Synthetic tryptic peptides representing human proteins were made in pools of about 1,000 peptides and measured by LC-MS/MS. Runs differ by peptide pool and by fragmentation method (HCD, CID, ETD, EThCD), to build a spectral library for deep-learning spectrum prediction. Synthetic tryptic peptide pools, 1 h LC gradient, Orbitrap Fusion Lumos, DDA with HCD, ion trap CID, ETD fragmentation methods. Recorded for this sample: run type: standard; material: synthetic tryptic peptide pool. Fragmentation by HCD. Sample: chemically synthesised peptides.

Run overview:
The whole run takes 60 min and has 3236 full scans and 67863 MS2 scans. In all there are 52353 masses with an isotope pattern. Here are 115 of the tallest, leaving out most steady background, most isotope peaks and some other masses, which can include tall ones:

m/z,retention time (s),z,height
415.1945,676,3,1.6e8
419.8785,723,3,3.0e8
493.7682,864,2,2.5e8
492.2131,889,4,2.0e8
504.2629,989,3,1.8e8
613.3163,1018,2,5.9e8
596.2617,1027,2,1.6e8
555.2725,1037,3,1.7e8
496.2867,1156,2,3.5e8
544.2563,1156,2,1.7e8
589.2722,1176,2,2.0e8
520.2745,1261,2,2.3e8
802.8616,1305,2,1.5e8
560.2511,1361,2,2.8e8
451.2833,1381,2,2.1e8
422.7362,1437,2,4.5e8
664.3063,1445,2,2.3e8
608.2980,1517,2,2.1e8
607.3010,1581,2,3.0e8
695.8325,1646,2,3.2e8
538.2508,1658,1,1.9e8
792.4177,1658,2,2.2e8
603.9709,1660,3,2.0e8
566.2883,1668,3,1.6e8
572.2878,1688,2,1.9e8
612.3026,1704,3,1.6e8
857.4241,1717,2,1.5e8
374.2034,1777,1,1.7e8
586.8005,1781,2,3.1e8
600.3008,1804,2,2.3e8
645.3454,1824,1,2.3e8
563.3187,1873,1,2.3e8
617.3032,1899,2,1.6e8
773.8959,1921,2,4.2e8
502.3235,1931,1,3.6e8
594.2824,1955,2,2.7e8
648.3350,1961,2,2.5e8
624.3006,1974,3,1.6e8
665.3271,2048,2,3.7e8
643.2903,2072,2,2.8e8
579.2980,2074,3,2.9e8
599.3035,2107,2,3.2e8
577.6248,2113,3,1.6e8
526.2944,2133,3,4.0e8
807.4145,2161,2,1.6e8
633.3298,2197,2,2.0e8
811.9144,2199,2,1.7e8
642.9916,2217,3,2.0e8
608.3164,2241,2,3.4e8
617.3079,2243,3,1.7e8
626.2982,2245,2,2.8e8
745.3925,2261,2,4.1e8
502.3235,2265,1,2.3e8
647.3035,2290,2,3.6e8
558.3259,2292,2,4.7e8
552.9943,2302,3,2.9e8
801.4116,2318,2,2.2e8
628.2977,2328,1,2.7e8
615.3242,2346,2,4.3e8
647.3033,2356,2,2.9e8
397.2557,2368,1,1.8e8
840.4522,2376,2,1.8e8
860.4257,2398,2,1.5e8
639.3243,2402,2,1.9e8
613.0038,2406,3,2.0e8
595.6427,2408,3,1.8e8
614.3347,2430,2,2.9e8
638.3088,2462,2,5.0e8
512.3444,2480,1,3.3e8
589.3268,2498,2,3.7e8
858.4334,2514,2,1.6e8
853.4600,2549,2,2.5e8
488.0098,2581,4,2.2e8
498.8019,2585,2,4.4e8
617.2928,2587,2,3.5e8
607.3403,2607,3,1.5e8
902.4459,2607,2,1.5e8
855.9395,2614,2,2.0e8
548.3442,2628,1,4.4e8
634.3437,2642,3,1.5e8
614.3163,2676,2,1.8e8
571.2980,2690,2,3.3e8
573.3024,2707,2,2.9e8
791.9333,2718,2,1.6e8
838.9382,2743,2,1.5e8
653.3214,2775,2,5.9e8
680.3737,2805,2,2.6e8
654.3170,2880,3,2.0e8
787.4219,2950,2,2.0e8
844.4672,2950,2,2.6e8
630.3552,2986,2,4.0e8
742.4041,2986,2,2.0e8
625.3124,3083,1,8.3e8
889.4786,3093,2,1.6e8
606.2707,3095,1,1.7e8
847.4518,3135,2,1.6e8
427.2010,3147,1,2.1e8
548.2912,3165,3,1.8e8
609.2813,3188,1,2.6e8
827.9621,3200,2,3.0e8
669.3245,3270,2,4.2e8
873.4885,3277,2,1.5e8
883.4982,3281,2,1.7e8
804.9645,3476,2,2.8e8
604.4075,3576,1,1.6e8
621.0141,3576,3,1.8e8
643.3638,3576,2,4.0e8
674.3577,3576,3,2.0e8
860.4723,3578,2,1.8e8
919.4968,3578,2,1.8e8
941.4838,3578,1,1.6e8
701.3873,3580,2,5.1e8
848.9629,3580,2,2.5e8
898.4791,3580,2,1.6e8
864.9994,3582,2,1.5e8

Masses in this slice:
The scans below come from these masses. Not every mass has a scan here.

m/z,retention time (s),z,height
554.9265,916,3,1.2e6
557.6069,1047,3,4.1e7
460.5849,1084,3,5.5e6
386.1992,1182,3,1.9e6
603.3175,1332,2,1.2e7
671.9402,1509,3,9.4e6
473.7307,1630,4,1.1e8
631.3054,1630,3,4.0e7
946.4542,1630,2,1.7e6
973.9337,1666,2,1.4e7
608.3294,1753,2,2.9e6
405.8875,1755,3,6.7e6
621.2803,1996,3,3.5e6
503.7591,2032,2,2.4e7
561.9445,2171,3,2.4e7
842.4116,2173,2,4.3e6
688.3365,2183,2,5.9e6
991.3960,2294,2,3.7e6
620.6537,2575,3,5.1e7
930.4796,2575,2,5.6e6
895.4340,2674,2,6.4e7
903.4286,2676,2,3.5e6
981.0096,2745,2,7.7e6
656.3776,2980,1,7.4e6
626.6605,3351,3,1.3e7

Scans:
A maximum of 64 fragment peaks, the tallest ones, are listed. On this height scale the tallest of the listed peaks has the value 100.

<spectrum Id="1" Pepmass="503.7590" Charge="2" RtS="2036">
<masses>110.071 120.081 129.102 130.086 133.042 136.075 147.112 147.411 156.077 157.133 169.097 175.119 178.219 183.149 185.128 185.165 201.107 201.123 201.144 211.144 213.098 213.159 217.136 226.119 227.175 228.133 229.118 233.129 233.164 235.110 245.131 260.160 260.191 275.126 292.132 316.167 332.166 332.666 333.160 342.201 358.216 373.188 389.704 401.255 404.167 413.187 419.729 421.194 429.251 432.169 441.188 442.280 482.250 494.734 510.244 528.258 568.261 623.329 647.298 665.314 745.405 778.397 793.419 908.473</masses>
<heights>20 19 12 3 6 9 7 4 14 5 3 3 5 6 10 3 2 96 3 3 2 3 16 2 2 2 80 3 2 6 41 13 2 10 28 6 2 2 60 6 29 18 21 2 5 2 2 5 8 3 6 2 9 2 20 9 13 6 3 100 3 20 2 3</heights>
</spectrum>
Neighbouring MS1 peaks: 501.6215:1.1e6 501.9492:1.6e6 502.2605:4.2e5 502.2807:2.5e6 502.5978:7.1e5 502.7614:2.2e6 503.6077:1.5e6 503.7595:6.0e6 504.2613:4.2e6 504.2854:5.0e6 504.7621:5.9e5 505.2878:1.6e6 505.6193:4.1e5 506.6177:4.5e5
Ion assignments:
156.077 → y1 +H
421.194 → y3 +QH
568.261 → y4 +F
665.314 → y5 +P
333.160 → y5²⁺
778.397 → y6 +L
389.704 → y6²⁺
229.118 → b2 +DI
342.201 → b3 +L
275.126 → y2-H2O
404.167 → y3-NH3
201.123 → a2
183.149 → internal LP-CO
211.144 → internal LP
217.136 → internal PF-CO
227.175 → internal IL
245.131 → internal PF
358.216 → internal LPF
373.188 → internal PFQ
413.187 → internal FQH
510.244 → internal PFQH
110.071 → imm. H
120.081 → imm. F
Matches:
1. DILPFQHH (firm, 99%)

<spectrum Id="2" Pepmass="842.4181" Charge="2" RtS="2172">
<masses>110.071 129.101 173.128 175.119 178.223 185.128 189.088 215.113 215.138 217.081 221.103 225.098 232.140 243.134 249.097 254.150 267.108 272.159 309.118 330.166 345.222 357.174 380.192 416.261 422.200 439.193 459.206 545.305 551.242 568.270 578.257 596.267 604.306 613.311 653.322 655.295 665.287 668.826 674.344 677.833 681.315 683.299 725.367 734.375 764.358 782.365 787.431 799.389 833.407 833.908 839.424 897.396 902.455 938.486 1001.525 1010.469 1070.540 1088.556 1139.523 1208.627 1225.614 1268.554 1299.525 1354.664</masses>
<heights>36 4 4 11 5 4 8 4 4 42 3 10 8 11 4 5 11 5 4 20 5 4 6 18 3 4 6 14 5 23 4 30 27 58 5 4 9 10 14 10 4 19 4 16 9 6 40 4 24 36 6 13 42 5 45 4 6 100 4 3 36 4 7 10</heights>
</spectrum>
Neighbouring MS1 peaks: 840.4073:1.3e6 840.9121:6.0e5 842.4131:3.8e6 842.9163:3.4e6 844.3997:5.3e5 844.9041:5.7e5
Ion assignments:
175.119 → y1 +R
232.140 → y2 +G
345.222 → y3 +L
416.261 → y4 +A
545.305 → y5 +E
674.344 → y6 +E
787.431 → y7 +L
902.455 → y8 +D
1001.525 → y9 +V
1088.556 → y10 +S
1225.614 → y11 +H
613.311 → y11²⁺
1354.664 → y12 +E
677.833 → y12²⁺
734.375 → y13²⁺ +L
217.081 → b2 +SE
330.166 → b3 +L
459.206 → b4 +E
596.267 → b5 +H
683.299 → b6 +S
782.365 → b7 +V
897.396 → b8 +D
1010.469 → b9 +L
1139.523 → b10 +E
1268.554 → b11 +E
215.113 → y2-NH3
1070.540 → y10-H2O
604.306 → y11-H2O²⁺
668.826 → y12-H2O²⁺
725.367 → y13-H2O²⁺
578.257 → b5-H2O
665.287 → b6-H2O
764.358 → b7-H2O
189.088 → a2
568.270 → a5
655.295 → a6
833.407 → precursor-H2O²⁺
185.128 → internal AL
215.138 → internal EL-CO
225.098 → internal HS
243.134 → internal EL
249.097 → internal EH-H2O
267.108 → internal EH
380.192 → internal LEH
439.193 → internal HSVD
110.071 → imm. H
833.908 → precursor-H2O²⁺ M+1
Matches:
1. SELEHSVDLEEALGR (good, 90%)

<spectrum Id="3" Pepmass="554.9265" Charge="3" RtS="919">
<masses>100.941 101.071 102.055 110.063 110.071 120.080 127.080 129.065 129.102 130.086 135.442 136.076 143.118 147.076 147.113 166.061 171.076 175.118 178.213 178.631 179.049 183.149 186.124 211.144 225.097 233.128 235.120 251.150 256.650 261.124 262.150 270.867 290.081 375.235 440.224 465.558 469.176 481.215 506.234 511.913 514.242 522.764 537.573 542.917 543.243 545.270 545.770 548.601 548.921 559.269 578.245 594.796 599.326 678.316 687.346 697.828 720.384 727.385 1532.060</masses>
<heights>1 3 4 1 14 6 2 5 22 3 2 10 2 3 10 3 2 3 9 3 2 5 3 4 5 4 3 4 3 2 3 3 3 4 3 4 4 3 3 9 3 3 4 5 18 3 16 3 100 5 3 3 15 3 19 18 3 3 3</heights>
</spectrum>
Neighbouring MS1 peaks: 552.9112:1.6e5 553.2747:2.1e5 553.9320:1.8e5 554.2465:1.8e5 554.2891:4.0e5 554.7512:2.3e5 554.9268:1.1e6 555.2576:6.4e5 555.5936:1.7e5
Ion assignments:
175.118 → y1 +R
262.150 → y2 +S
375.235 → y3 +L
256.650 → y4²⁺ +H
599.326 → y5 +S
727.385 → y6 +Q
559.269 → y9²⁺ +FNE
594.796 → y10²⁺ +A
687.346 → y12²⁺ +GK
511.913 → y13³⁺ +C(+57.02)
290.081 → b2 +EC(+57.02)
102.055 → a1
548.921 → precursor-H2O³⁺
186.124 → internal GK
225.097 → internal SH
251.150 → internal HL
101.071 → imm. Q
110.071 → imm. H
120.080 → imm. F
Matches:
1. EC(+57.02)GKAFNEQSHLSR (firm, 99%)

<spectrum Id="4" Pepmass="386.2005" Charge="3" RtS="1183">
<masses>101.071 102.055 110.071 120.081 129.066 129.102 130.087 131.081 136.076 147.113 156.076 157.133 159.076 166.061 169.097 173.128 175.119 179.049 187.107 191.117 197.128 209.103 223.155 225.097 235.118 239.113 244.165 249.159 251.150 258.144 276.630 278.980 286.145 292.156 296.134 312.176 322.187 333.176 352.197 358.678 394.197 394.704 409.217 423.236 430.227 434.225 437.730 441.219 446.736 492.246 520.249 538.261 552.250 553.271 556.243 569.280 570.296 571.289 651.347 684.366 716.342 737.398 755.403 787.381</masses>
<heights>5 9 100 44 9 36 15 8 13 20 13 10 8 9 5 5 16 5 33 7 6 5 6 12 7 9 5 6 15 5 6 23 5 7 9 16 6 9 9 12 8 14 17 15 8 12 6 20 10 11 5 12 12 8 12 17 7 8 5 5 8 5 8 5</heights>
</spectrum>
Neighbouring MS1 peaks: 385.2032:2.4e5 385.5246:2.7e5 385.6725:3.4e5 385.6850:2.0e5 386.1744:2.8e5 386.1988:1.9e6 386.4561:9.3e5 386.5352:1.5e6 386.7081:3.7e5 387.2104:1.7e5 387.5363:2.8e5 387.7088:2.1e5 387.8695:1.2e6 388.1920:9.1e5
Ion assignments:
175.119 → y1 +R
312.176 → y2 +H
441.219 → y3 +E
569.280 → y4 +Q
716.342 → y5 +F
358.678 → y5²⁺
787.381 → y6 +A
394.197 → y6²⁺
552.250 → y4-NH3
276.630 → y4-NH3²⁺
239.113 → b2-H2O
352.197 → b3-H2O
423.236 → b4-H2O
570.296 → b5-H2O
571.289 → b5-NH3
101.071 → a1
102.055 → imm. E
110.071 → imm. H
120.081 → imm. F
Matches:
1. QQLAFQEHR (firm, 99%)

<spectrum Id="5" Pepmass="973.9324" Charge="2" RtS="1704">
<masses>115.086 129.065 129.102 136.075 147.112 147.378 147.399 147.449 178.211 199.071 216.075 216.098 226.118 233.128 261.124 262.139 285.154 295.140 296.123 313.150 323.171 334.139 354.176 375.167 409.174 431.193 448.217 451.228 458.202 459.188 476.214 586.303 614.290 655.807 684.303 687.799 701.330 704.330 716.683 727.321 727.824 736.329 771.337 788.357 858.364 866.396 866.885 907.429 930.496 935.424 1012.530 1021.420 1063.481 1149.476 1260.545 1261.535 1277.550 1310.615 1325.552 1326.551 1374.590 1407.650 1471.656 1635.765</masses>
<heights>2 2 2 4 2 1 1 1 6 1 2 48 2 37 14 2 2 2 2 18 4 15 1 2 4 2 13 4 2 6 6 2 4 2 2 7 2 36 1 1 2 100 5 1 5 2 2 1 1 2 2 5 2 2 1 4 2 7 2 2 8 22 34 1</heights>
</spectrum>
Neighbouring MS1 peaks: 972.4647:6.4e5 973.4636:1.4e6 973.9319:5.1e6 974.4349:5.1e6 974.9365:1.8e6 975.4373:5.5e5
Ion assignments:
147.112 → y1 +K
262.139 → y2 +D
409.174 → y3 +M(+15.99)
684.303 → y5 +FQ
771.337 → y6 +S
858.364 → y7 +S
1021.420 → y8 +Y
1149.476 → y9 +Q
1277.550 → y10 +Q
1374.590 → y11 +P
687.799 → y11²⁺
1471.656 → y12 +P
736.329 → y12²⁺
866.396 → y14²⁺ +PY
216.098 → b2 +TN
313.150 → b3 +P
476.214 → b4 +Y
129.102 → y1-H2O
1310.615 → y11-CH4SO
655.807 → y11-CH4SO²⁺
1407.650 → y12-CH4SO
704.330 → y12-CH4SO²⁺
727.321 → y12-H2O²⁺
727.824 → y12-NH3²⁺
199.071 → b2-NH3
295.140 → b3-H2O
296.123 → b3-NH3
458.202 → b4-H2O
459.188 → b4-NH3
285.154 → a3
448.217 → a4
226.118 → internal PQ
233.128 → internal PY-CO
261.124 → internal PY
323.171 → internal PPQ
354.176 → internal PQQ
375.167 → internal NPY
451.228 → internal PPQQ
614.290 → internal PPQQY
701.330 → internal PPQQYS
136.075 → imm. Y
866.885 → y14²⁺ M+1
Matches:
1. TNPYPPQQYSSFQM(+15.99)DK (firm, 99%)

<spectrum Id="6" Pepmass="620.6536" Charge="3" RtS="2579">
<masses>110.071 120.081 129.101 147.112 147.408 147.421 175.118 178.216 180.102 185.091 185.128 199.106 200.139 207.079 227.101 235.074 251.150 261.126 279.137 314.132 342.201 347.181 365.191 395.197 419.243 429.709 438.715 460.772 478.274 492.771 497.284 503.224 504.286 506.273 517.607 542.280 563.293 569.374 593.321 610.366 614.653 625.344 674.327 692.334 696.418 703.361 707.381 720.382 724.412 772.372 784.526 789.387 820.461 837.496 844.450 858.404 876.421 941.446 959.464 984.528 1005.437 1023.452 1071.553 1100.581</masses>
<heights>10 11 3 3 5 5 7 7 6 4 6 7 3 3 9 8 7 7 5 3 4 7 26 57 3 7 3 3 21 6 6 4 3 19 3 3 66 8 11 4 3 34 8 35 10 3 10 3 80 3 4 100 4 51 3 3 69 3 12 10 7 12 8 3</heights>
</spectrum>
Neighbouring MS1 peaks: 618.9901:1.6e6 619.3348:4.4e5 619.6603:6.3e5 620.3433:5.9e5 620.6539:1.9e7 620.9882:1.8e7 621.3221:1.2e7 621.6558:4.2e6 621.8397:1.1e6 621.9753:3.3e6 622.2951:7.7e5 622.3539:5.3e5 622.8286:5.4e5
Ion assignments:
175.118 → y1 +R
506.273 → y4 +PSF
563.293 → y5 +G
692.334 → y6 +E
789.387 → y7 +P
395.197 → y7²⁺
876.421 → y8 +S
438.715 → y8²⁺
1023.452 → y9 +M(+15.99)
365.191 → b3 +NLH
478.274 → b4 +I
625.344 → b5 +F
724.412 → b6 +V
837.496 → b7 +I
984.528 → b8 +M(+15.99)
492.771 → b8²⁺
1071.553 → b9 +S
674.327 → y6-H2O
858.404 → y8-H2O
429.709 → y8-H2O²⁺
959.464 → y9-CH4SO
1005.437 → y9-H2O
503.224 → y9-H2O²⁺
347.181 → b3-H2O
707.381 → b6-NH3
820.461 → b7-NH3
200.139 → a2
696.418 → a6
614.653 → precursor-H2O³⁺
185.091 → internal SP
199.106 → internal PE-CO
207.079 → internal M(+15.99)S-CO
227.101 → internal PE
235.074 → internal M(+15.99)S
251.150 → internal LH
261.126 → internal IM(+15.99)
314.132 → internal SPE
497.284 → internal HIFV
110.071 → imm. H
120.081 → imm. F
Matches:
1. NLHIFVIM(+15.99)SPEGPSFR (firm, 99%)

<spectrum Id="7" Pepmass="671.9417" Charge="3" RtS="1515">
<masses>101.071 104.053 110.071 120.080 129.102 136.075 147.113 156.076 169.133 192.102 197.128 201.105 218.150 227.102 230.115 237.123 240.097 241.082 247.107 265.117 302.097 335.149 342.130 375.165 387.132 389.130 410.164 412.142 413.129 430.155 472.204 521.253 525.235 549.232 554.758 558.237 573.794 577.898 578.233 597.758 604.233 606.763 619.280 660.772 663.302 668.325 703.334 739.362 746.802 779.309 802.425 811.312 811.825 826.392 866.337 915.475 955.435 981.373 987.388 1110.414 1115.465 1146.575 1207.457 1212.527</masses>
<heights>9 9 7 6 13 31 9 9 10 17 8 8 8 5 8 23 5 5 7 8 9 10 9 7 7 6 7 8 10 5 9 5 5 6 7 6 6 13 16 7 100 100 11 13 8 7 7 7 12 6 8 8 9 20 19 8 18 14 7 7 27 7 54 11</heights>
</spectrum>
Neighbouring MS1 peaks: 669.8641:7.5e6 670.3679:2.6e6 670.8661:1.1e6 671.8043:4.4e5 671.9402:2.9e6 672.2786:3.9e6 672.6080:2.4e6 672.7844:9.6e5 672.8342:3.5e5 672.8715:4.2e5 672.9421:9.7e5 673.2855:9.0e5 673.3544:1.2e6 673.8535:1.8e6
Ion assignments:
335.149 → y2 +C(+57.02)R
472.204 → y3 +H
619.280 → y4 +F
779.309 → y5 +C(+57.02)
866.337 → y6 +S
981.373 → y7 +D
1110.414 → y8 +E
1207.457 → y9 +P
604.233 → y9²⁺
660.772 → y10²⁺ +I
746.802 → y12²⁺ +GD
811.312 → y13²⁺ +E
265.117 → b2 +YT
247.107 → b2-H2O
375.165 → b3-H2O
237.123 → a2
227.102 → internal PE
230.115 → internal TQ
302.097 → internal EGD
342.130 → internal PED
430.155 → internal QEGD
101.071 → imm. Q
110.071 → imm. H
120.080 → imm. F
136.075 → imm. Y
811.825 → y13²⁺ M+1
Matches:
1. YTQEGDIPEDSC(+57.02)FHC(+57.02)R (firm, 99%)

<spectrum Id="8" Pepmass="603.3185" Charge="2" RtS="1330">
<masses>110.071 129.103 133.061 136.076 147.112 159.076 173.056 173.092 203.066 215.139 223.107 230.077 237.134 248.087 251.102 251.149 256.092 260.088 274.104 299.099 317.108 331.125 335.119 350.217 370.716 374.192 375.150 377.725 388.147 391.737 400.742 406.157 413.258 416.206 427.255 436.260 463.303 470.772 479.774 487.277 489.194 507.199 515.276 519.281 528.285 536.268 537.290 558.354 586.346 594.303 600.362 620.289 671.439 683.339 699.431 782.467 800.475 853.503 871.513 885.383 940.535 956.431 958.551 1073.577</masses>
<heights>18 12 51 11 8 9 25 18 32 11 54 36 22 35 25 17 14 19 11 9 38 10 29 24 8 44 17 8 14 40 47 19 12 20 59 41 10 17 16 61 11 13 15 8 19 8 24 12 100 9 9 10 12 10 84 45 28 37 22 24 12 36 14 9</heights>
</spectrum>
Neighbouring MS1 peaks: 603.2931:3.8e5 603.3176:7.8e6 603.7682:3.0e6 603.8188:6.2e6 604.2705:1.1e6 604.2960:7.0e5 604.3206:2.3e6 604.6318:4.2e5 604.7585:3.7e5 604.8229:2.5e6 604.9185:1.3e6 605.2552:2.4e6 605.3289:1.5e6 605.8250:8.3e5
Ion assignments:
133.061 → y2 +GG
248.087 → y3 +D
335.119 → y4 +S
406.157 → y5 +A
507.199 → y6 +T
620.289 → y7 +L
237.134 → b2 +VH
374.192 → b3 +H
487.277 → b4 +L
586.346 → b5 +V
699.431 → b6 +L
350.217 → b6²⁺
800.475 → b7 +T
400.742 → b7²⁺
871.513 → b8 +A
436.260 → b8²⁺
958.551 → b9 +S
479.774 → b9²⁺
1073.577 → b10 +D
537.290 → b10²⁺
230.077 → y3-H2O
317.108 → y4-H2O
388.147 → y5-H2O
489.194 → y6-H2O
782.467 → b7-H2O
391.737 → b7-H2O²⁺
853.503 → b8-H2O
427.255 → b8-H2O²⁺
940.535 → b9-H2O
470.772 → b9-H2O²⁺
528.285 → b10-H2O²⁺
558.354 → a5
671.439 → a6
159.076 → internal AS
173.056 → internal DG
173.092 → internal TA
203.066 → internal SD
215.139 → internal LT
251.149 → internal HL
256.092 → internal ASD-H2O
260.088 → internal SDG
274.104 → internal ASD
331.125 → internal ASDG
375.150 → internal TASD
463.303 → internal HLVL
110.071 → imm. H
Matches:
1. VHHLVLTASDGG (firm, 99%)

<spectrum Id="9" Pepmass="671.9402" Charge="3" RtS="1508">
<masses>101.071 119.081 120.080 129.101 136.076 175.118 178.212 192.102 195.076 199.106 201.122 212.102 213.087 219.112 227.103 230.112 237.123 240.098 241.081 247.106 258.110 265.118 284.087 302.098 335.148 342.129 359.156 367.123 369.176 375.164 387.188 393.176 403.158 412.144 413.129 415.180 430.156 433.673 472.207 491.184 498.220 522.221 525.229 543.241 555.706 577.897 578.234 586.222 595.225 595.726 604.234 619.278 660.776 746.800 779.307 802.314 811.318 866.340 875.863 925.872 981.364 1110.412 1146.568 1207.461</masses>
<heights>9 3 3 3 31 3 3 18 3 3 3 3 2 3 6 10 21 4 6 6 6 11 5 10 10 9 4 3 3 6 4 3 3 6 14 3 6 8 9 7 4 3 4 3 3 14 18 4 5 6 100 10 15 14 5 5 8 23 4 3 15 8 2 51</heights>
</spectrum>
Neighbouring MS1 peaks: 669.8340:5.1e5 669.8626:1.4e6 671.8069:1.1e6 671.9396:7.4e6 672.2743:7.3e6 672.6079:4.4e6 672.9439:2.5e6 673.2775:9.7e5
The same precursor as scan 7 and at about the same time. The peaks in common include that scan's y6, y7, y8, y9, y9²⁺, y10²⁺, y12²⁺ and y13²⁺.
Ion assignments:
175.118 → y1 +R
335.148 → y2 +C(+57.02)
472.207 → y3 +H
619.278 → y4 +F
779.307 → y5 +C(+57.02)
866.340 → y6 +S
433.673 → y6²⁺
981.364 → y7 +D
491.184 → y7²⁺
1110.412 → y8 +E
555.706 → y8²⁺
1207.461 → y9 +P
604.234 → y9²⁺
660.776 → y10²⁺ +I
746.800 → y12²⁺ +GD
811.318 → y13²⁺ +E
925.872 → y15²⁺ +TQ
265.118 → b2 +YT
393.176 → b3 +Q
522.221 → b4 +E
595.225 → y9-H2O²⁺
595.726 → y9-NH3²⁺
802.314 → y13-H2O²⁺
247.106 → b2-H2O
375.164 → b3-H2O
237.123 → a2
199.106 → internal PE-CO
212.102 → internal TQ-H2O
227.103 → internal PE
230.112 → internal TQ
240.098 → internal QE-H2O
258.110 → internal QE
284.087 → internal EGD-H2O
302.098 → internal EGD
342.129 → internal PED
359.156 → internal TQE
415.180 → internal EGDI
430.156 → internal QEGD
101.071 → imm. Q
120.080 → imm. F
136.076 → imm. Y
Matches:
1. YTQEGDIPEDSC(+57.02)FHC(+57.02)R (firm, 99%)

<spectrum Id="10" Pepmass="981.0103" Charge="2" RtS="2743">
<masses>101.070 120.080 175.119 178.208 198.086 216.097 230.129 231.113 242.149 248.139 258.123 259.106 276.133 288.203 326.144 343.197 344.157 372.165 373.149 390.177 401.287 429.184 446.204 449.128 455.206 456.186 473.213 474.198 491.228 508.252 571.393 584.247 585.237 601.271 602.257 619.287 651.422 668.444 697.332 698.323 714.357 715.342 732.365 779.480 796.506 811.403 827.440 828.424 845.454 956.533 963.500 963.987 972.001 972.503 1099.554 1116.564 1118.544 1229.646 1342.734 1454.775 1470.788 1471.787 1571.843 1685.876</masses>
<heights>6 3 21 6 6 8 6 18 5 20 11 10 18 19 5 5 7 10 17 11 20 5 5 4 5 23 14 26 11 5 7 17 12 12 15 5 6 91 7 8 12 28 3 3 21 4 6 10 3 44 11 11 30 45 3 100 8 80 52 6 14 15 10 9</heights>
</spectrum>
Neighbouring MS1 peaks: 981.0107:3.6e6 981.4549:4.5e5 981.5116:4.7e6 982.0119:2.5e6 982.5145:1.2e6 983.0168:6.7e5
Ion assignments:
175.119 → y1 +R
288.203 → y2 +I
401.287 → y3 +I
571.393 → y5 +GL
668.444 → y6 +P
796.506 → y7 +Q
956.533 → y8 +C(+57.02)
1116.564 → y9 +C(+57.02)
1229.646 → y10 +L
1342.734 → y11 +L
1470.788 → y12 +Q
1571.843 → y13 +T
1685.876 → y14 +N
276.133 → b2 +QF
390.177 → b3 +N
491.228 → b4 +T
619.287 → b5 +Q
732.365 → b6 +L
845.454 → b7 +L
651.422 → y6-NH3
779.480 → y7-NH3
258.123 → b2-H2O
259.106 → b2-NH3
372.165 → b3-H2O
373.149 → b3-NH3
473.213 → b4-H2O
474.198 → b4-NH3
601.271 → b5-H2O
602.257 → b5-NH3
714.357 → b6-H2O
715.342 → b6-NH3
827.440 → b7-H2O
828.424 → b7-NH3
101.070 → a1
248.139 → a2
972.001 → precursor-H2O²⁺
972.503 → precursor-NH3²⁺
198.086 → internal NT-H2O
216.097 → internal NT
242.149 → internal QL
326.144 → internal NTQ-H2O
343.197 → internal TQL
344.157 → internal NTQ
449.128 → internal C(+57.02)C(+57.02)Q
120.080 → imm. F
1471.787 → y12 M+1
Matches:
1. QFNTQLLC(+57.02)C(+57.02)QPGLIIR (firm, 99%)

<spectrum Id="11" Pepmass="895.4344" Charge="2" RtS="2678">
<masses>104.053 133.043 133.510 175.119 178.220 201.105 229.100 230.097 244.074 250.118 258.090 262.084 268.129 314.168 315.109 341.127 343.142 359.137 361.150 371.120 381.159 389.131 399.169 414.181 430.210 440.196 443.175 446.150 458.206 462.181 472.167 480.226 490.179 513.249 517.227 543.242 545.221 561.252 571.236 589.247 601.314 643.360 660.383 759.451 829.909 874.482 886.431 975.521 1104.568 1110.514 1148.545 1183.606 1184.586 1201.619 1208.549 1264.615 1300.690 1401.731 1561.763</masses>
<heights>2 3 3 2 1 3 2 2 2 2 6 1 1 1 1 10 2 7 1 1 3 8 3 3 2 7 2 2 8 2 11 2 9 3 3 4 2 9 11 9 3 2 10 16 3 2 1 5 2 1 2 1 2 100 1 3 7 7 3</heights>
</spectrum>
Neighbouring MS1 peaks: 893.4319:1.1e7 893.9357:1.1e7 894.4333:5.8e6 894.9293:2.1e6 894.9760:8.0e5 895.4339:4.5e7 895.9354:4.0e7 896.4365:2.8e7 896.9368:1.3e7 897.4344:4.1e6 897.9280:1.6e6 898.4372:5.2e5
Ion assignments:
175.119 → y1 +R
660.383 → y5
759.451 → y6 +V
874.482 → y7 +D
975.521 → y8 +T
1104.568 → y9 +E
1201.619 → y10 +P
601.314 → y10²⁺
1300.690 → y11 +V
1401.731 → y12 +T
1561.763 → y13 +C(+57.02)
829.909 → y14²⁺ +P
229.100 → b2 +MP
389.131 → b3 +C(+57.02)
490.179 → b4 +T
589.247 → b5 +V
643.360 → y5-NH3
1183.606 → y10-H2O
1184.586 → y10-NH3
371.120 → b3-H2O
472.167 → b4-H2O
571.236 → b5-H2O
201.105 → a2
462.181 → a4
561.252 → a5
886.431 → precursor-H2O²⁺
230.097 → internal PC(+57.02)-CO
244.074 → internal C(+57.02)T-H2O
258.090 → internal PC(+57.02)
262.084 → internal C(+57.02)T
341.127 → internal PC(+57.02)T-H2O
343.142 → internal C(+57.02)TV-H2O
359.137 → internal PC(+57.02)T
361.150 → internal C(+57.02)TV
443.175 → internal PETD
458.206 → internal PC(+57.02)TV
104.053 → imm. M
133.043 → imm. C(cam)
Matches:
1. MPC(+57.02)TVPETDVPQLFR (firm, 99%)

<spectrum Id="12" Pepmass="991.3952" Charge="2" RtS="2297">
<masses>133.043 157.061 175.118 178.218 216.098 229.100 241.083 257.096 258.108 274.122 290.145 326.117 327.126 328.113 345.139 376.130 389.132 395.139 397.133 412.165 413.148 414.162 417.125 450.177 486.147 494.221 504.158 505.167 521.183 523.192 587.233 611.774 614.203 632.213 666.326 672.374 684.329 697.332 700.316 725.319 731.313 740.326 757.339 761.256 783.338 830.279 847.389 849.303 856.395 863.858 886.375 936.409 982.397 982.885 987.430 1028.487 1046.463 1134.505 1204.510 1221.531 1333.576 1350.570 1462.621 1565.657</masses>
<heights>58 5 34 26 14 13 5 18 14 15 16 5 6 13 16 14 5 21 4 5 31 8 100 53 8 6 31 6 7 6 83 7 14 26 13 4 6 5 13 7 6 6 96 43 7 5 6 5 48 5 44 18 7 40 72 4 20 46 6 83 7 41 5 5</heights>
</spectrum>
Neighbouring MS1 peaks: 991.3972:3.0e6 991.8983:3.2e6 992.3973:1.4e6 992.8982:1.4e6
Ion assignments:
175.118 → y1 +R
290.145 → y2 +D
450.177 → y3 +C(+57.02)
587.233 → y4 +H
700.316 → y5 +L
757.339 → y6 +G
886.375 → y7 +E
987.430 → y8 +T
494.221 → y8²⁺
1134.505 → y9 +F
1221.531 → y10 +S
1350.570 → y11 +E
1565.657 → y13 +SQ
783.338 → y13²⁺
257.096 → b2 +C(+39.99)L
417.125 → b3 +C(+57.02)
504.158 → b4 +S
632.213 → b5 +Q
761.256 → b6 +E
1204.510 → y10-NH3
731.313 → y12-NH3²⁺
486.147 → b4-H2O
614.203 → b5-H2O
830.279 → b7-H2O
229.100 → a2
389.132 → a3
982.397 → precursor-H2O²⁺
982.885 → precursor-NH3²⁺
216.098 → internal SQ
258.108 → internal QE
274.122 → internal LC(+57.02)
327.126 → internal SQE-H2O
345.139 → internal SQE
376.130 → internal C(+57.02)SQ
505.167 → internal C(+57.02)SQE
133.043 → imm. C(cam)
Matches:
1. C(+39.99)LC(+57.02)SQESFTEGLHC(+57.02)DR (fair, 75%)

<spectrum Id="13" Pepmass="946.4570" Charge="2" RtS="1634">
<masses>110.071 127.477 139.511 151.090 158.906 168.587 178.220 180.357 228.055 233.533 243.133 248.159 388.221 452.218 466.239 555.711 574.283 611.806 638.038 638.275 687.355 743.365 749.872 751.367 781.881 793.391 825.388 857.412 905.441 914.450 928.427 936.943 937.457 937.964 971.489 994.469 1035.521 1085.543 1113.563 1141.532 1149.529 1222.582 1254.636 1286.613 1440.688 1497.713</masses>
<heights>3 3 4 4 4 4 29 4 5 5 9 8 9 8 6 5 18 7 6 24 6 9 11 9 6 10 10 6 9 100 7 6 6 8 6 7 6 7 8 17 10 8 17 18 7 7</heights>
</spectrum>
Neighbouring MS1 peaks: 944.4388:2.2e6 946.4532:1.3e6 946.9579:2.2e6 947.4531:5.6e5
Ion assignments:
248.159 → y2 +TK
452.218 → y4 +GM(+15.99)
638.275 → y6 +GE
751.367 → y7 +I
1149.529 → y10 +NHF
1286.613 → y11 +H
781.881 → y13²⁺ +YL
825.388 → y14²⁺ +S
243.133 → b2 +IE
743.365 → b6
857.412 → b7 +N
994.469 → b8 +H
1141.532 → b9 +F
1254.636 → b10 +I
1440.688 → b12 +GE
1497.713 → b13 +G
388.221 → y4-CH4SO
574.283 → y6-CH4SO
971.489 → y9-CH4SO
1085.543 → y10-CH4SO
1222.582 → y11-CH4SO
749.872 → y13-CH4SO²⁺
793.391 → y14-CH4SO²⁺
914.450 → precursor-CH4SO²⁺
937.457 → precursor-H2O²⁺
937.964 → precursor-NH3²⁺
110.071 → imm. H
Matches:
1. IESYLHNHFIGEGM(+15.99)TK (firm, 99%)

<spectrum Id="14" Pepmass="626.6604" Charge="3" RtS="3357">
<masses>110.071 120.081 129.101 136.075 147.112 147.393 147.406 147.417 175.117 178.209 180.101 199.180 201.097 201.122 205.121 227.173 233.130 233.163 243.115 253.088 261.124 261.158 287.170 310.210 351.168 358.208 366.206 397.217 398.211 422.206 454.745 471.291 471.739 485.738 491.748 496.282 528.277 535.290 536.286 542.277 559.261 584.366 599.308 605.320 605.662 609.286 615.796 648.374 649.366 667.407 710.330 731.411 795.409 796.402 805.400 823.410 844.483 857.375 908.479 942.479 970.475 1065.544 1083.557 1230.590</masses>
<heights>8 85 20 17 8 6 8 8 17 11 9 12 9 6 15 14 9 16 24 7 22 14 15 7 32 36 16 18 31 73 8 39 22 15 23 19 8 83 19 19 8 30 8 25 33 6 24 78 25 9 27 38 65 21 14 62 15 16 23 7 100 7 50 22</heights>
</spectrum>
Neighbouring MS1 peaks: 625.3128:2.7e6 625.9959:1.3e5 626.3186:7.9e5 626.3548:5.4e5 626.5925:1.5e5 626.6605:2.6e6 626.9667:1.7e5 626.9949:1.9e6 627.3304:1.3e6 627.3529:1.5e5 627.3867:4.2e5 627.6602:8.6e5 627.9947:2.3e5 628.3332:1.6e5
Ion assignments:
147.112 → y1 +K
351.168 → y3 +GM(+15.99)
422.206 → y4 +A
535.290 → y5 +I
648.374 → y6 +I
795.409 → y7 +M(+15.99)
398.211 → y7²⁺
908.479 → y8 +L
454.745 → y8²⁺
528.277 → y9²⁺ +F
710.330 → b6
823.410 → b7 +I
970.475 → b8 +F
485.738 → b8²⁺
1083.557 → b9 +L
542.277 → b9²⁺
1230.590 → b10 +M(+15.99)
615.796 → b10²⁺
129.101 → y1-H2O
287.170 → y3-CH4SO
358.208 → y4-CH4SO
471.291 → y5-CH4SO
584.366 → y6-CH4SO
731.411 → y7-CH4SO
366.206 → y7-CH4SO²⁺
844.483 → y8-CH4SO
496.282 → y9-CH4SO²⁺
805.400 → b7-H2O
1065.544 → b9-H2O
942.479 → a8
605.320 → precursor-CH4SO³⁺
199.180 → internal II-CO
227.173 → internal II
233.130 → internal LM(+15.99)-CO
233.163 → internal IF-CO
261.124 → internal LM(+15.99)
261.158 → internal IF
110.071 → imm. H
120.081 → imm. F
536.286 → y5 M+1
605.662 → precursor-CH4SO³⁺ M+1
796.402 → y7 M+1
Matches:
1. LGTHWDIFLM(+15.99)IIAGM(+15.99)K (firm, 99%)

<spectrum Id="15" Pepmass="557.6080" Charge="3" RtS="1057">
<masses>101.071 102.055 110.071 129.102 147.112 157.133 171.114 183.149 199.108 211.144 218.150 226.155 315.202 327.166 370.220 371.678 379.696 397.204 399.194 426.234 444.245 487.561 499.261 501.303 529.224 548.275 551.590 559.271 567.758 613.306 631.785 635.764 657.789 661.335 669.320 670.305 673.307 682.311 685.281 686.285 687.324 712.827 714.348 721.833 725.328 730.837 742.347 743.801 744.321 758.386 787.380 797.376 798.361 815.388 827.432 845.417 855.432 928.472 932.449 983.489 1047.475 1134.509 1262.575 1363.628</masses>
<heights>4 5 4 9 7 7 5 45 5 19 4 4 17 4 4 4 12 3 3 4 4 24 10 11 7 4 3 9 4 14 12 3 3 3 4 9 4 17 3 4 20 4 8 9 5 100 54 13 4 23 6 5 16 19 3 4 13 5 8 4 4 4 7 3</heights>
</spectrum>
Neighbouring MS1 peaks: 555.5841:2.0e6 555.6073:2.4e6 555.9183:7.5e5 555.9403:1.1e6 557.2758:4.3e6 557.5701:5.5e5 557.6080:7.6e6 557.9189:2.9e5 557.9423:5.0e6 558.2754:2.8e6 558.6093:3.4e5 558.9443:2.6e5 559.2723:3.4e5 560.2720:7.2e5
Ion assignments:
147.112 → y1 +K
501.303 → y4 +PKE
661.335 → y5 +C(+57.02)
758.386 → y6 +P
379.696 → y6²⁺
845.417 → y7 +S
932.449 → y8 +S
1047.475 → y9 +D
1134.509 → y10 +S
567.758 → y10²⁺
1262.575 → y12 +GA
631.785 → y12²⁺
682.311 → y13²⁺ +T
730.837 → y14²⁺ +P
487.561 → y14³⁺
787.380 → y15²⁺ +L
211.144 → b2 +PL
129.102 → y1-H2O
673.307 → y13-H2O²⁺
721.833 → y14-H2O²⁺
183.149 → a2
171.114 → internal PT-CO
199.108 → internal PT
226.155 → internal PK
327.166 → internal PTGA
529.224 → internal PTGASD
102.055 → imm. E
Matches:
1. PLPTGASDSSPC(+57.02)PKEK (firm, 99%)

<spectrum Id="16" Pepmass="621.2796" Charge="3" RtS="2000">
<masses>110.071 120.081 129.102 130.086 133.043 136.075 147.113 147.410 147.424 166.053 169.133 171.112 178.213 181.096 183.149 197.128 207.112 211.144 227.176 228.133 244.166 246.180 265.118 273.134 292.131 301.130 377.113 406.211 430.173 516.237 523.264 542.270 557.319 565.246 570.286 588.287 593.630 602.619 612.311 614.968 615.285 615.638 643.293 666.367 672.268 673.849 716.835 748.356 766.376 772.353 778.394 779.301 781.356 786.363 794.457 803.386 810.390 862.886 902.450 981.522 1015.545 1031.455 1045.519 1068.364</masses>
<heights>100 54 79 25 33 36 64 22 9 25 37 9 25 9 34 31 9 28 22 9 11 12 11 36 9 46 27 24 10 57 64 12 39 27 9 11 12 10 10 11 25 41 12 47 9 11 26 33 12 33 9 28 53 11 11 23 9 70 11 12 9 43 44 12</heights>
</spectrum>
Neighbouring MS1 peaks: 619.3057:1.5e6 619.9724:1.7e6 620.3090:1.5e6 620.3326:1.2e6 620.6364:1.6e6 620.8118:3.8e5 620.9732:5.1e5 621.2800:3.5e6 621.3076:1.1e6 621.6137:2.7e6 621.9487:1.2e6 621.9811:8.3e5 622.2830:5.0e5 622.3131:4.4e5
Ion assignments:
147.113 → y1 +K
246.180 → y2 +V
406.211 → y3 +C(+57.02)
666.367 → y5 +FL
794.457 → y6 +K
542.270 → y8²⁺ +C(+57.02)E
643.293 → y10²⁺ +SD
716.835 → y11²⁺ +F
781.356 → y12²⁺ +E
862.886 → y13²⁺ +Y
301.130 → b2 +HY
430.173 → b3 +E
779.301 → b6 +FSD
1068.364 → b8 +C(+57.02)E
672.268 → b10²⁺ +KF
129.102 → y1-H2O
130.086 → y1-NH3
772.353 → y12-H2O²⁺
273.134 → a2
615.285 → precursor-H2O³⁺
565.246 → internal C(+57.02)EKF
110.071 → imm. H
120.081 → imm. F
133.043 → imm. C(cam)
136.075 → imm. Y
Matches:
1. HYEFSDC(+57.02)EKFLC(+57.02)VK (firm, 99%)

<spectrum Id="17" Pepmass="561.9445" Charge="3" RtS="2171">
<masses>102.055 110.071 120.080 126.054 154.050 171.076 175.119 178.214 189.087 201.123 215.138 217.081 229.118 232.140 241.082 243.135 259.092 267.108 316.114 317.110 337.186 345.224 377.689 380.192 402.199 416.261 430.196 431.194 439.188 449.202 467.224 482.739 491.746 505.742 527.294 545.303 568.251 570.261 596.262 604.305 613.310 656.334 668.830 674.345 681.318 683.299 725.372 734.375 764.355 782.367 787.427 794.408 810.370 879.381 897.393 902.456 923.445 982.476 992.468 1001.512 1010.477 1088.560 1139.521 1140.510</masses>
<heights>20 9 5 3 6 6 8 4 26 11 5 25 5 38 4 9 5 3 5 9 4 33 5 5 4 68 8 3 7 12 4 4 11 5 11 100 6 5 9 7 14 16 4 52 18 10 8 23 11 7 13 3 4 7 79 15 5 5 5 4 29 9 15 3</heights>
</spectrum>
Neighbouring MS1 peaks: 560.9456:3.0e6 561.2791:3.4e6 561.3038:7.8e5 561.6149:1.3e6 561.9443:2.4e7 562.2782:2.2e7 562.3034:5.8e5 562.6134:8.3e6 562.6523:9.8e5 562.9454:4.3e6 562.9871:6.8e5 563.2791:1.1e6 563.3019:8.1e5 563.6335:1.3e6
Same neutral mass as scan 2, in a different charge state and at about the same time. The peaks in common include that scan's y4, y5, y6, y7, y8, y10, y11²⁺ and y13²⁺.
Ion assignments:
175.119 → y1 +R
232.140 → y2 +G
345.224 → y3 +L
416.261 → y4 +A
545.303 → y5 +E
674.345 → y6 +E
787.427 → y7 +L
902.456 → y8 +D
1088.560 → y10 +SV
613.310 → y11²⁺ +H
734.375 → y13²⁺ +LE
217.081 → b2 +SE
596.262 → b5 +LEH
683.299 → b6 +S
782.367 → b7 +V
897.393 → b8 +D
449.202 → b8²⁺
1010.477 → b9 +L
505.742 → b9²⁺
1139.521 → b10 +E
570.261 → b10²⁺
527.294 → y5-H2O
656.334 → y6-H2O
604.305 → y11-H2O²⁺
668.830 → y12-H2O²⁺
725.372 → y13-H2O²⁺
764.355 → b7-H2O
879.381 → b8-H2O
992.468 → b9-H2O
189.087 → a2
982.476 → a9
201.123 → internal DL-CO
215.138 → internal EL-CO
229.118 → internal DL
241.082 → internal EE-H2O
243.135 → internal EL
259.092 → internal EE
267.108 → internal EH
380.192 → internal LEH
439.188 → internal HSVD
467.224 → internal LEHS
102.055 → imm. E
110.071 → imm. H
1140.510 → b10 M+1
Matches:
1. SELEHSVDLEEALGR (firm, 99%)

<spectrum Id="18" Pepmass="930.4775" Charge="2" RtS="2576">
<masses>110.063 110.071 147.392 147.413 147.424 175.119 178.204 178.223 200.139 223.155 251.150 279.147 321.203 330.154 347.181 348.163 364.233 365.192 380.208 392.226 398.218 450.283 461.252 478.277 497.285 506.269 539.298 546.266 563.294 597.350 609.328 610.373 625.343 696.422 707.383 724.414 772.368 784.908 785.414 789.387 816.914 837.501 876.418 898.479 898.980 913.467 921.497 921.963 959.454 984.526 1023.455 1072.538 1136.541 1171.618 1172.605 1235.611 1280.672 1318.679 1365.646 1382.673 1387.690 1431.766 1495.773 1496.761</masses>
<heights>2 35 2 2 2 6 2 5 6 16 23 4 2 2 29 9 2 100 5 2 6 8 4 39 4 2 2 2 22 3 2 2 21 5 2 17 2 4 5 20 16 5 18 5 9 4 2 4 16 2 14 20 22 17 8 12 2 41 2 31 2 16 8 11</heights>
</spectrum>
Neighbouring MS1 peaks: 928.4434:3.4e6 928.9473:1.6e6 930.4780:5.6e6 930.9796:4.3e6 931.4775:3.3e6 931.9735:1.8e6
The same neutral mass as scan 6, at another charge and at about the same time. Shared peaks include that scan's b7, b8, y1, y4, y5, y7, y8 and y9.
Ion assignments:
175.119 → y1 +R
506.269 → y4 +PSF
563.294 → y5 +G
789.387 → y7 +PE
876.418 → y8 +S
1023.455 → y9 +M(+15.99)
1136.541 → y10 +I
1235.611 → y11 +V
1382.673 → y12 +F
1495.773 → y13 +I
816.914 → y14²⁺ +H
365.192 → b3 +NLH
478.277 → b4 +I
625.343 → b5 +F
724.414 → b6 +V
837.501 → b7 +I
984.526 → b8 +M(+15.99)
546.266 → y5-NH3
772.368 → y7-NH3
959.454 → y9-CH4SO
1072.538 → y10-CH4SO
1171.618 → y11-CH4SO
1318.679 → y12-CH4SO
1365.646 → y12-NH3
1431.766 → y13-CH4SO
784.908 → y14-CH4SO²⁺
347.181 → b3-H2O
348.163 → b3-NH3
461.252 → b4-NH3
707.383 → b6-NH3
200.139 → a2
450.283 → a4
597.350 → a5
696.422 → a6
898.479 → precursor-CH4SO²⁺
921.963 → precursor-NH3²⁺
223.155 → internal LH-CO
251.150 → internal LH
364.233 → internal LHI
398.218 → internal HIF
497.285 → internal HIFV
110.071 → imm. H
785.414 → y14-CH4SO²⁺ M+1
898.980 → precursor-CH4SO²⁺ M+1
1172.605 → y11-CH4SO M+1
1496.761 → y13 M+1
Matches:
1. NLHIFVIM(+15.99)SPEGPSFR (firm, 99%)

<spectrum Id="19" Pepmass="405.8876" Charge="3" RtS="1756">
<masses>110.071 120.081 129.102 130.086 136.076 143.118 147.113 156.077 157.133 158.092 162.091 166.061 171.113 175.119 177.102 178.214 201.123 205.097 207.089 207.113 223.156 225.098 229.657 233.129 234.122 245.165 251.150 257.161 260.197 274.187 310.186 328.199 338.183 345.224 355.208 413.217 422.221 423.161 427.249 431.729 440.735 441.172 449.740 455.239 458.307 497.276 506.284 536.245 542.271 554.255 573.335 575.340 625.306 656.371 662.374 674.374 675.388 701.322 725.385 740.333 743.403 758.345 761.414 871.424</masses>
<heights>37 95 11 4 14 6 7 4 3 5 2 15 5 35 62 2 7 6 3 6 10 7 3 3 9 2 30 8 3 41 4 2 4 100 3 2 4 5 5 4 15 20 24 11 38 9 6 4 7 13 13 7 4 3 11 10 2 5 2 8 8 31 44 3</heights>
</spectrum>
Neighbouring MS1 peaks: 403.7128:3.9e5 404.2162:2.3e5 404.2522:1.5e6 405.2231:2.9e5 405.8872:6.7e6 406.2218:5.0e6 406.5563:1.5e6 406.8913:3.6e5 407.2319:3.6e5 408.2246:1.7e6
Ion assignments:
175.119 → y1 +R
274.187 → y2 +V
345.224 → y3 +A
458.307 → y4 +L
229.657 → y4²⁺
573.335 → y5 +D
761.414 → y7 +ST
449.740 → y8²⁺ +H
506.284 → y9²⁺ +I
205.097 → b2 +GF
455.239 → b4 +IH
542.271 → b5 +S
758.345 → b7 +TD
871.424 → b8 +L
158.092 → y1-NH3
257.161 → y2-NH3
328.199 → y3-NH3
656.371 → y6-H2O
743.403 → y7-H2O
440.735 → y8-H2O²⁺
497.276 → y9-H2O²⁺
625.306 → b6-H2O
740.333 → b7-H2O
177.102 → a2
427.249 → a4
143.118 → internal AV-CO
171.113 → internal AV
207.089 → internal HS-H2O
223.156 → internal IH-CO
225.098 → internal HS
251.150 → internal IH
338.183 → internal IHS
441.172 → internal HSTD
110.071 → imm. H
120.081 → imm. F
Matches:
1. GFIHSTDLAVR (firm, 99%)

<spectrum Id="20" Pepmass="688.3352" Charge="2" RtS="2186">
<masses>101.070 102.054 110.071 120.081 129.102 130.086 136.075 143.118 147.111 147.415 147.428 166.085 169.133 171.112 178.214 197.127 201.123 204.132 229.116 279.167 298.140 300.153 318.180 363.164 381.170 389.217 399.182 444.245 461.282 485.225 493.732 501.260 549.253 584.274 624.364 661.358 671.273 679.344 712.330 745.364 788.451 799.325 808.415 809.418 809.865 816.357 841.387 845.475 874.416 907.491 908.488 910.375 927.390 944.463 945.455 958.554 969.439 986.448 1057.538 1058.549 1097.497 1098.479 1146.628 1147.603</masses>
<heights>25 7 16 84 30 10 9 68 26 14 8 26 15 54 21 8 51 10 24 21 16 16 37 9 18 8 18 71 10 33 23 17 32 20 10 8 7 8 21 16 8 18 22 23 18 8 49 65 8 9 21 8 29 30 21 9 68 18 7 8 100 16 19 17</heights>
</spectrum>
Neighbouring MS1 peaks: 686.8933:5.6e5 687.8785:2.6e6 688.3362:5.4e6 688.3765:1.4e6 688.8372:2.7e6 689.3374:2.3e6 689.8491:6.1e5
Ion assignments:
166.085 → y1 +F
279.167 → y2 +I
171.112 → b2 +AV
300.153 → b3 +E
584.274 → b5 +FH
712.330 → b6 +Q
841.387 → b7 +E
969.439 → b8 +Q
485.225 → b8²⁺
1097.497 → b9 +Q
549.253 → b9²⁺
389.217 → y3-H2O
143.118 → a2
679.344 → precursor-H2O²⁺
201.123 → internal VE-CO
229.116 → internal VE
101.070 → imm. Q
102.054 → imm. E
110.071 → imm. H
120.081 → imm. F
Matches:
1. AVEFHQEQQIF (firm, 99%)

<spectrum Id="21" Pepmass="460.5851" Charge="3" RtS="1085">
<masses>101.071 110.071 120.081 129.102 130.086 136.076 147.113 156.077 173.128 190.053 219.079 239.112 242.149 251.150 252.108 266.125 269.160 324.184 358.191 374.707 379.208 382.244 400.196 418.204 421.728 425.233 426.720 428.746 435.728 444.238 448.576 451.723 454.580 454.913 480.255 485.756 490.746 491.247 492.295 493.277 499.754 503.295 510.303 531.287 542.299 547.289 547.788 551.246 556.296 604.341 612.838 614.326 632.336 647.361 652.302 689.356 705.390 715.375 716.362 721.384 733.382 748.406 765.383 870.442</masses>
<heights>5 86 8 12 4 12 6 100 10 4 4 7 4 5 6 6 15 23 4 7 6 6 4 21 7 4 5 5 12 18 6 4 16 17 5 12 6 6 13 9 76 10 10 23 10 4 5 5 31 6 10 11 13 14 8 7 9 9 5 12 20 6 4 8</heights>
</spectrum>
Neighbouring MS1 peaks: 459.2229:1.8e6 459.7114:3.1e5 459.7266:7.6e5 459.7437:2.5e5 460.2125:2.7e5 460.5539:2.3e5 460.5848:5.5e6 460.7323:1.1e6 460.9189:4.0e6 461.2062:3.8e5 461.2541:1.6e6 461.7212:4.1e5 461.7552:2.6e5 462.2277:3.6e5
Ion assignments:
156.077 → y1 +H
269.160 → y2 +I
382.244 → y3 +I
510.303 → y4 +Q
647.361 → y5 +H
324.184 → y5²⁺
748.406 → y6 +T
374.707 → y6²⁺
425.233 → y7²⁺ +T
418.204 → b4
531.287 → b5 +L
632.336 → b6 +T
733.382 → b7 +T
870.442 → b8 +H
435.728 → b8²⁺
499.754 → b9²⁺ +Q
556.296 → b10²⁺ +I
612.838 → b11²⁺ +I
251.150 → y2-H2O
492.295 → y4-H2O
493.277 → y4-NH3
400.196 → b4-H2O
614.326 → b6-H2O
715.375 → b7-H2O
716.362 → b7-NH3
358.191 → b7-H2O²⁺
426.720 → b8-H2O²⁺
490.746 → b9-H2O²⁺
547.289 → b10-H2O²⁺
547.788 → b10-NH3²⁺
503.295 → a5
604.341 → a6
705.390 → a7
454.580 → precursor-H2O³⁺
454.913 → precursor-NH3³⁺
239.112 → internal TH
242.149 → internal QI
266.125 → internal HQ
379.208 → internal HQI
480.255 → internal THQI
101.071 → imm. Q
110.071 → imm. H
491.247 → b9-H2O²⁺ M+1
Matches:
1. RSSSLTTHQIIH (firm, 99%)

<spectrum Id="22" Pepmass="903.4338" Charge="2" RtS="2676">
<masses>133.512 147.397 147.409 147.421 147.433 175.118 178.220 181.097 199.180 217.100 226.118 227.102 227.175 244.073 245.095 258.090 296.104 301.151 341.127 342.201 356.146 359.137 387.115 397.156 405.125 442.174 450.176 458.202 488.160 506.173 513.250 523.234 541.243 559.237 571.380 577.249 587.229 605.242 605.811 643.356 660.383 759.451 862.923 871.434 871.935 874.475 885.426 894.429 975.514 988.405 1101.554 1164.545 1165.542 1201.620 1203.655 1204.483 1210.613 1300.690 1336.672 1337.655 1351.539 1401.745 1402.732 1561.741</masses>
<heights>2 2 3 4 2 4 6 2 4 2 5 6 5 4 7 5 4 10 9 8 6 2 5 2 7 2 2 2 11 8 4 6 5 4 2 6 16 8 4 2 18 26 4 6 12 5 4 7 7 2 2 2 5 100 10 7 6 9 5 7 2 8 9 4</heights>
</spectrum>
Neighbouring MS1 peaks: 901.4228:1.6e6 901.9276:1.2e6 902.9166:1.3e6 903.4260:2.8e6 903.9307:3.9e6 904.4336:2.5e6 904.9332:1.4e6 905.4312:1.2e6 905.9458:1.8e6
Relative to scan 11, the neutral mass is about 16.00 Da heavier. Shared peaks include scan 11's y1, y5, y6, y7, y8, y10, y11 and y12. Shifted by that mass: scan 11's b2 to 245.095, b3 to 405.125, b4 to 506.173, b5 to 605.242.
Ion assignments:
175.118 → y1 +R
660.383 → y5
759.451 → y6 +V
874.475 → y7 +D
975.514 → y8 +T
1201.620 → y10 +PE
1300.690 → y11 +V
1401.745 → y12 +T
245.095 → b2 +M(+15.99)P
405.125 → b3 +C(+57.02)
506.173 → b4 +T
605.242 → b5 +V
643.356 → y5-NH3
181.097 → b2-CH4SO
341.127 → b3-CH4SO
387.115 → b3-H2O
442.174 → b4-CH4SO
488.160 → b4-H2O
541.243 → b5-CH4SO
587.229 → b5-H2O
217.100 → a2
577.249 → a5
871.434 → precursor-CH4SO²⁺
894.429 → precursor-H2O²⁺
226.118 → internal PQ
227.102 → internal PE
258.090 → internal PC(+57.02)
359.137 → internal PC(+57.02)T
458.202 → internal PC(+57.02)TV
871.935 → precursor-CH4SO²⁺ M+1
1402.732 → y12 M+1
Matches:
1. M(+15.99)PC(+57.02)TVPETDVPQLFR (firm, 99%)

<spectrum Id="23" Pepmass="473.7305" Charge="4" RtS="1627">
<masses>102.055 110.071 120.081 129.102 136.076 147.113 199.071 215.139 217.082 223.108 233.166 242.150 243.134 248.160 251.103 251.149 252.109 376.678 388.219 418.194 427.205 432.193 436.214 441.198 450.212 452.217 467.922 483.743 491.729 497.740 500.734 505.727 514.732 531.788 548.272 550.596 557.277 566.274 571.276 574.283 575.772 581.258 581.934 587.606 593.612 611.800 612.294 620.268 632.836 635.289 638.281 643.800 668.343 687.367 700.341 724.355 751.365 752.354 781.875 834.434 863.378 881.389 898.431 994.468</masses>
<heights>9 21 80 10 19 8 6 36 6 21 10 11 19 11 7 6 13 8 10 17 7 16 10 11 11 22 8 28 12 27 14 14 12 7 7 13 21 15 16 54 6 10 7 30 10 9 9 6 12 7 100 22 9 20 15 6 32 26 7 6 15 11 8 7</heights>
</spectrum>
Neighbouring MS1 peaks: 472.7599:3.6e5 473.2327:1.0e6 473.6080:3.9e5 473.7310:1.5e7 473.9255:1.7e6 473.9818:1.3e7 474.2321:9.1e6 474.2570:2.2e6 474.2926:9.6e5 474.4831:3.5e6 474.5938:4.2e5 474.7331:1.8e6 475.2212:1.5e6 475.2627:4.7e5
The same neutral mass as scan 13, at another charge and at about the same time. The peaks in common include that scan's b2, b8, y2, y4, y6, y7 and y13²⁺.
Ion assignments:
147.113 → y1 +K
248.160 → y2 +T
452.217 → y4 +GM(+15.99)
581.258 → y5 +E
638.281 → y6 +G
751.365 → y7 +I
898.431 → y8 +F
643.800 → y11²⁺ +HNH
700.341 → y12²⁺ +L
781.875 → y13²⁺ +Y
550.596 → y14³⁺ +S
593.612 → y15³⁺ +E
243.134 → b2 +IE
994.468 → b8
497.740 → b8²⁺
571.276 → b9²⁺ +F
129.102 → y1-H2O
388.219 → y4-CH4SO
574.283 → y6-CH4SO
620.268 → y6-H2O
687.367 → y7-CH4SO
834.434 → y8-CH4SO
611.800 → y11-CH4SO²⁺
635.289 → y11-NH3²⁺
668.343 → y12-CH4SO²⁺
215.139 → a2
199.071 → internal ES-H2O
217.082 → internal ES
223.108 → internal SY-CO
251.103 → internal SY
251.149 → internal LH
252.109 → internal HN
102.055 → imm. E
110.071 → imm. H
120.081 → imm. F
136.076 → imm. Y
612.294 → y11-CH4SO²⁺ M+1
Matches:
1. IESYLHNHFIGEGM(+15.99)TK (firm, 99%)

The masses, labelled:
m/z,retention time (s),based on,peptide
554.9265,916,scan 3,EC(+57.02)GKAFNEQSHLSR
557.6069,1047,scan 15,PLPTGASDSSPC(+57.02)PKEK
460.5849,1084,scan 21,RSSSLTTHQIIH
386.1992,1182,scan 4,QQLAFQEHR
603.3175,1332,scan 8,VHHLVLTASDGG
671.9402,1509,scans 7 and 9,YTQEGDIPEDSC(+57.02)FHC(+57.02)R
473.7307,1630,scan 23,IESYLHNHFIGEGM(+15.99)TK
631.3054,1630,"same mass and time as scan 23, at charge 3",IESYLHNHFIGEGM(+15.99)TK
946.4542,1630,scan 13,IESYLHNHFIGEGM(+15.99)TK
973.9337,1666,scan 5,TNPYPPQQYSSFQM(+15.99)DK
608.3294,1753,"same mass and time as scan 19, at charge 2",GFIHSTDLAVR
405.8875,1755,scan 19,GFIHSTDLAVR
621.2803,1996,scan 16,HYEFSDC(+57.02)EKFLC(+57.02)VK
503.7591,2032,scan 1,DILPFQHH
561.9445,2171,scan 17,SELEHSVDLEEALGR
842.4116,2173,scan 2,SELEHSVDLEEALGR
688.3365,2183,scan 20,AVEFHQEQQIF
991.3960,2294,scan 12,C(+39.99)LC(+57.02)SQESFTEGLHC(+57.02)DR (uncertain)
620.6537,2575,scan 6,NLHIFVIM(+15.99)SPEGPSFR
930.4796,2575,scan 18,NLHIFVIM(+15.99)SPEGPSFR
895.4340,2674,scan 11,MPC(+57.02)TVPETDVPQLFR
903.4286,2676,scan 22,M(+15.99)PC(+57.02)TVPETDVPQLFR
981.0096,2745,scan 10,QFNTQLLC(+57.02)C(+57.02)QPGLIIR
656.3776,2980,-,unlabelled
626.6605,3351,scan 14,LGTHWDIFLM(+15.99)IIAGM(+15.99)K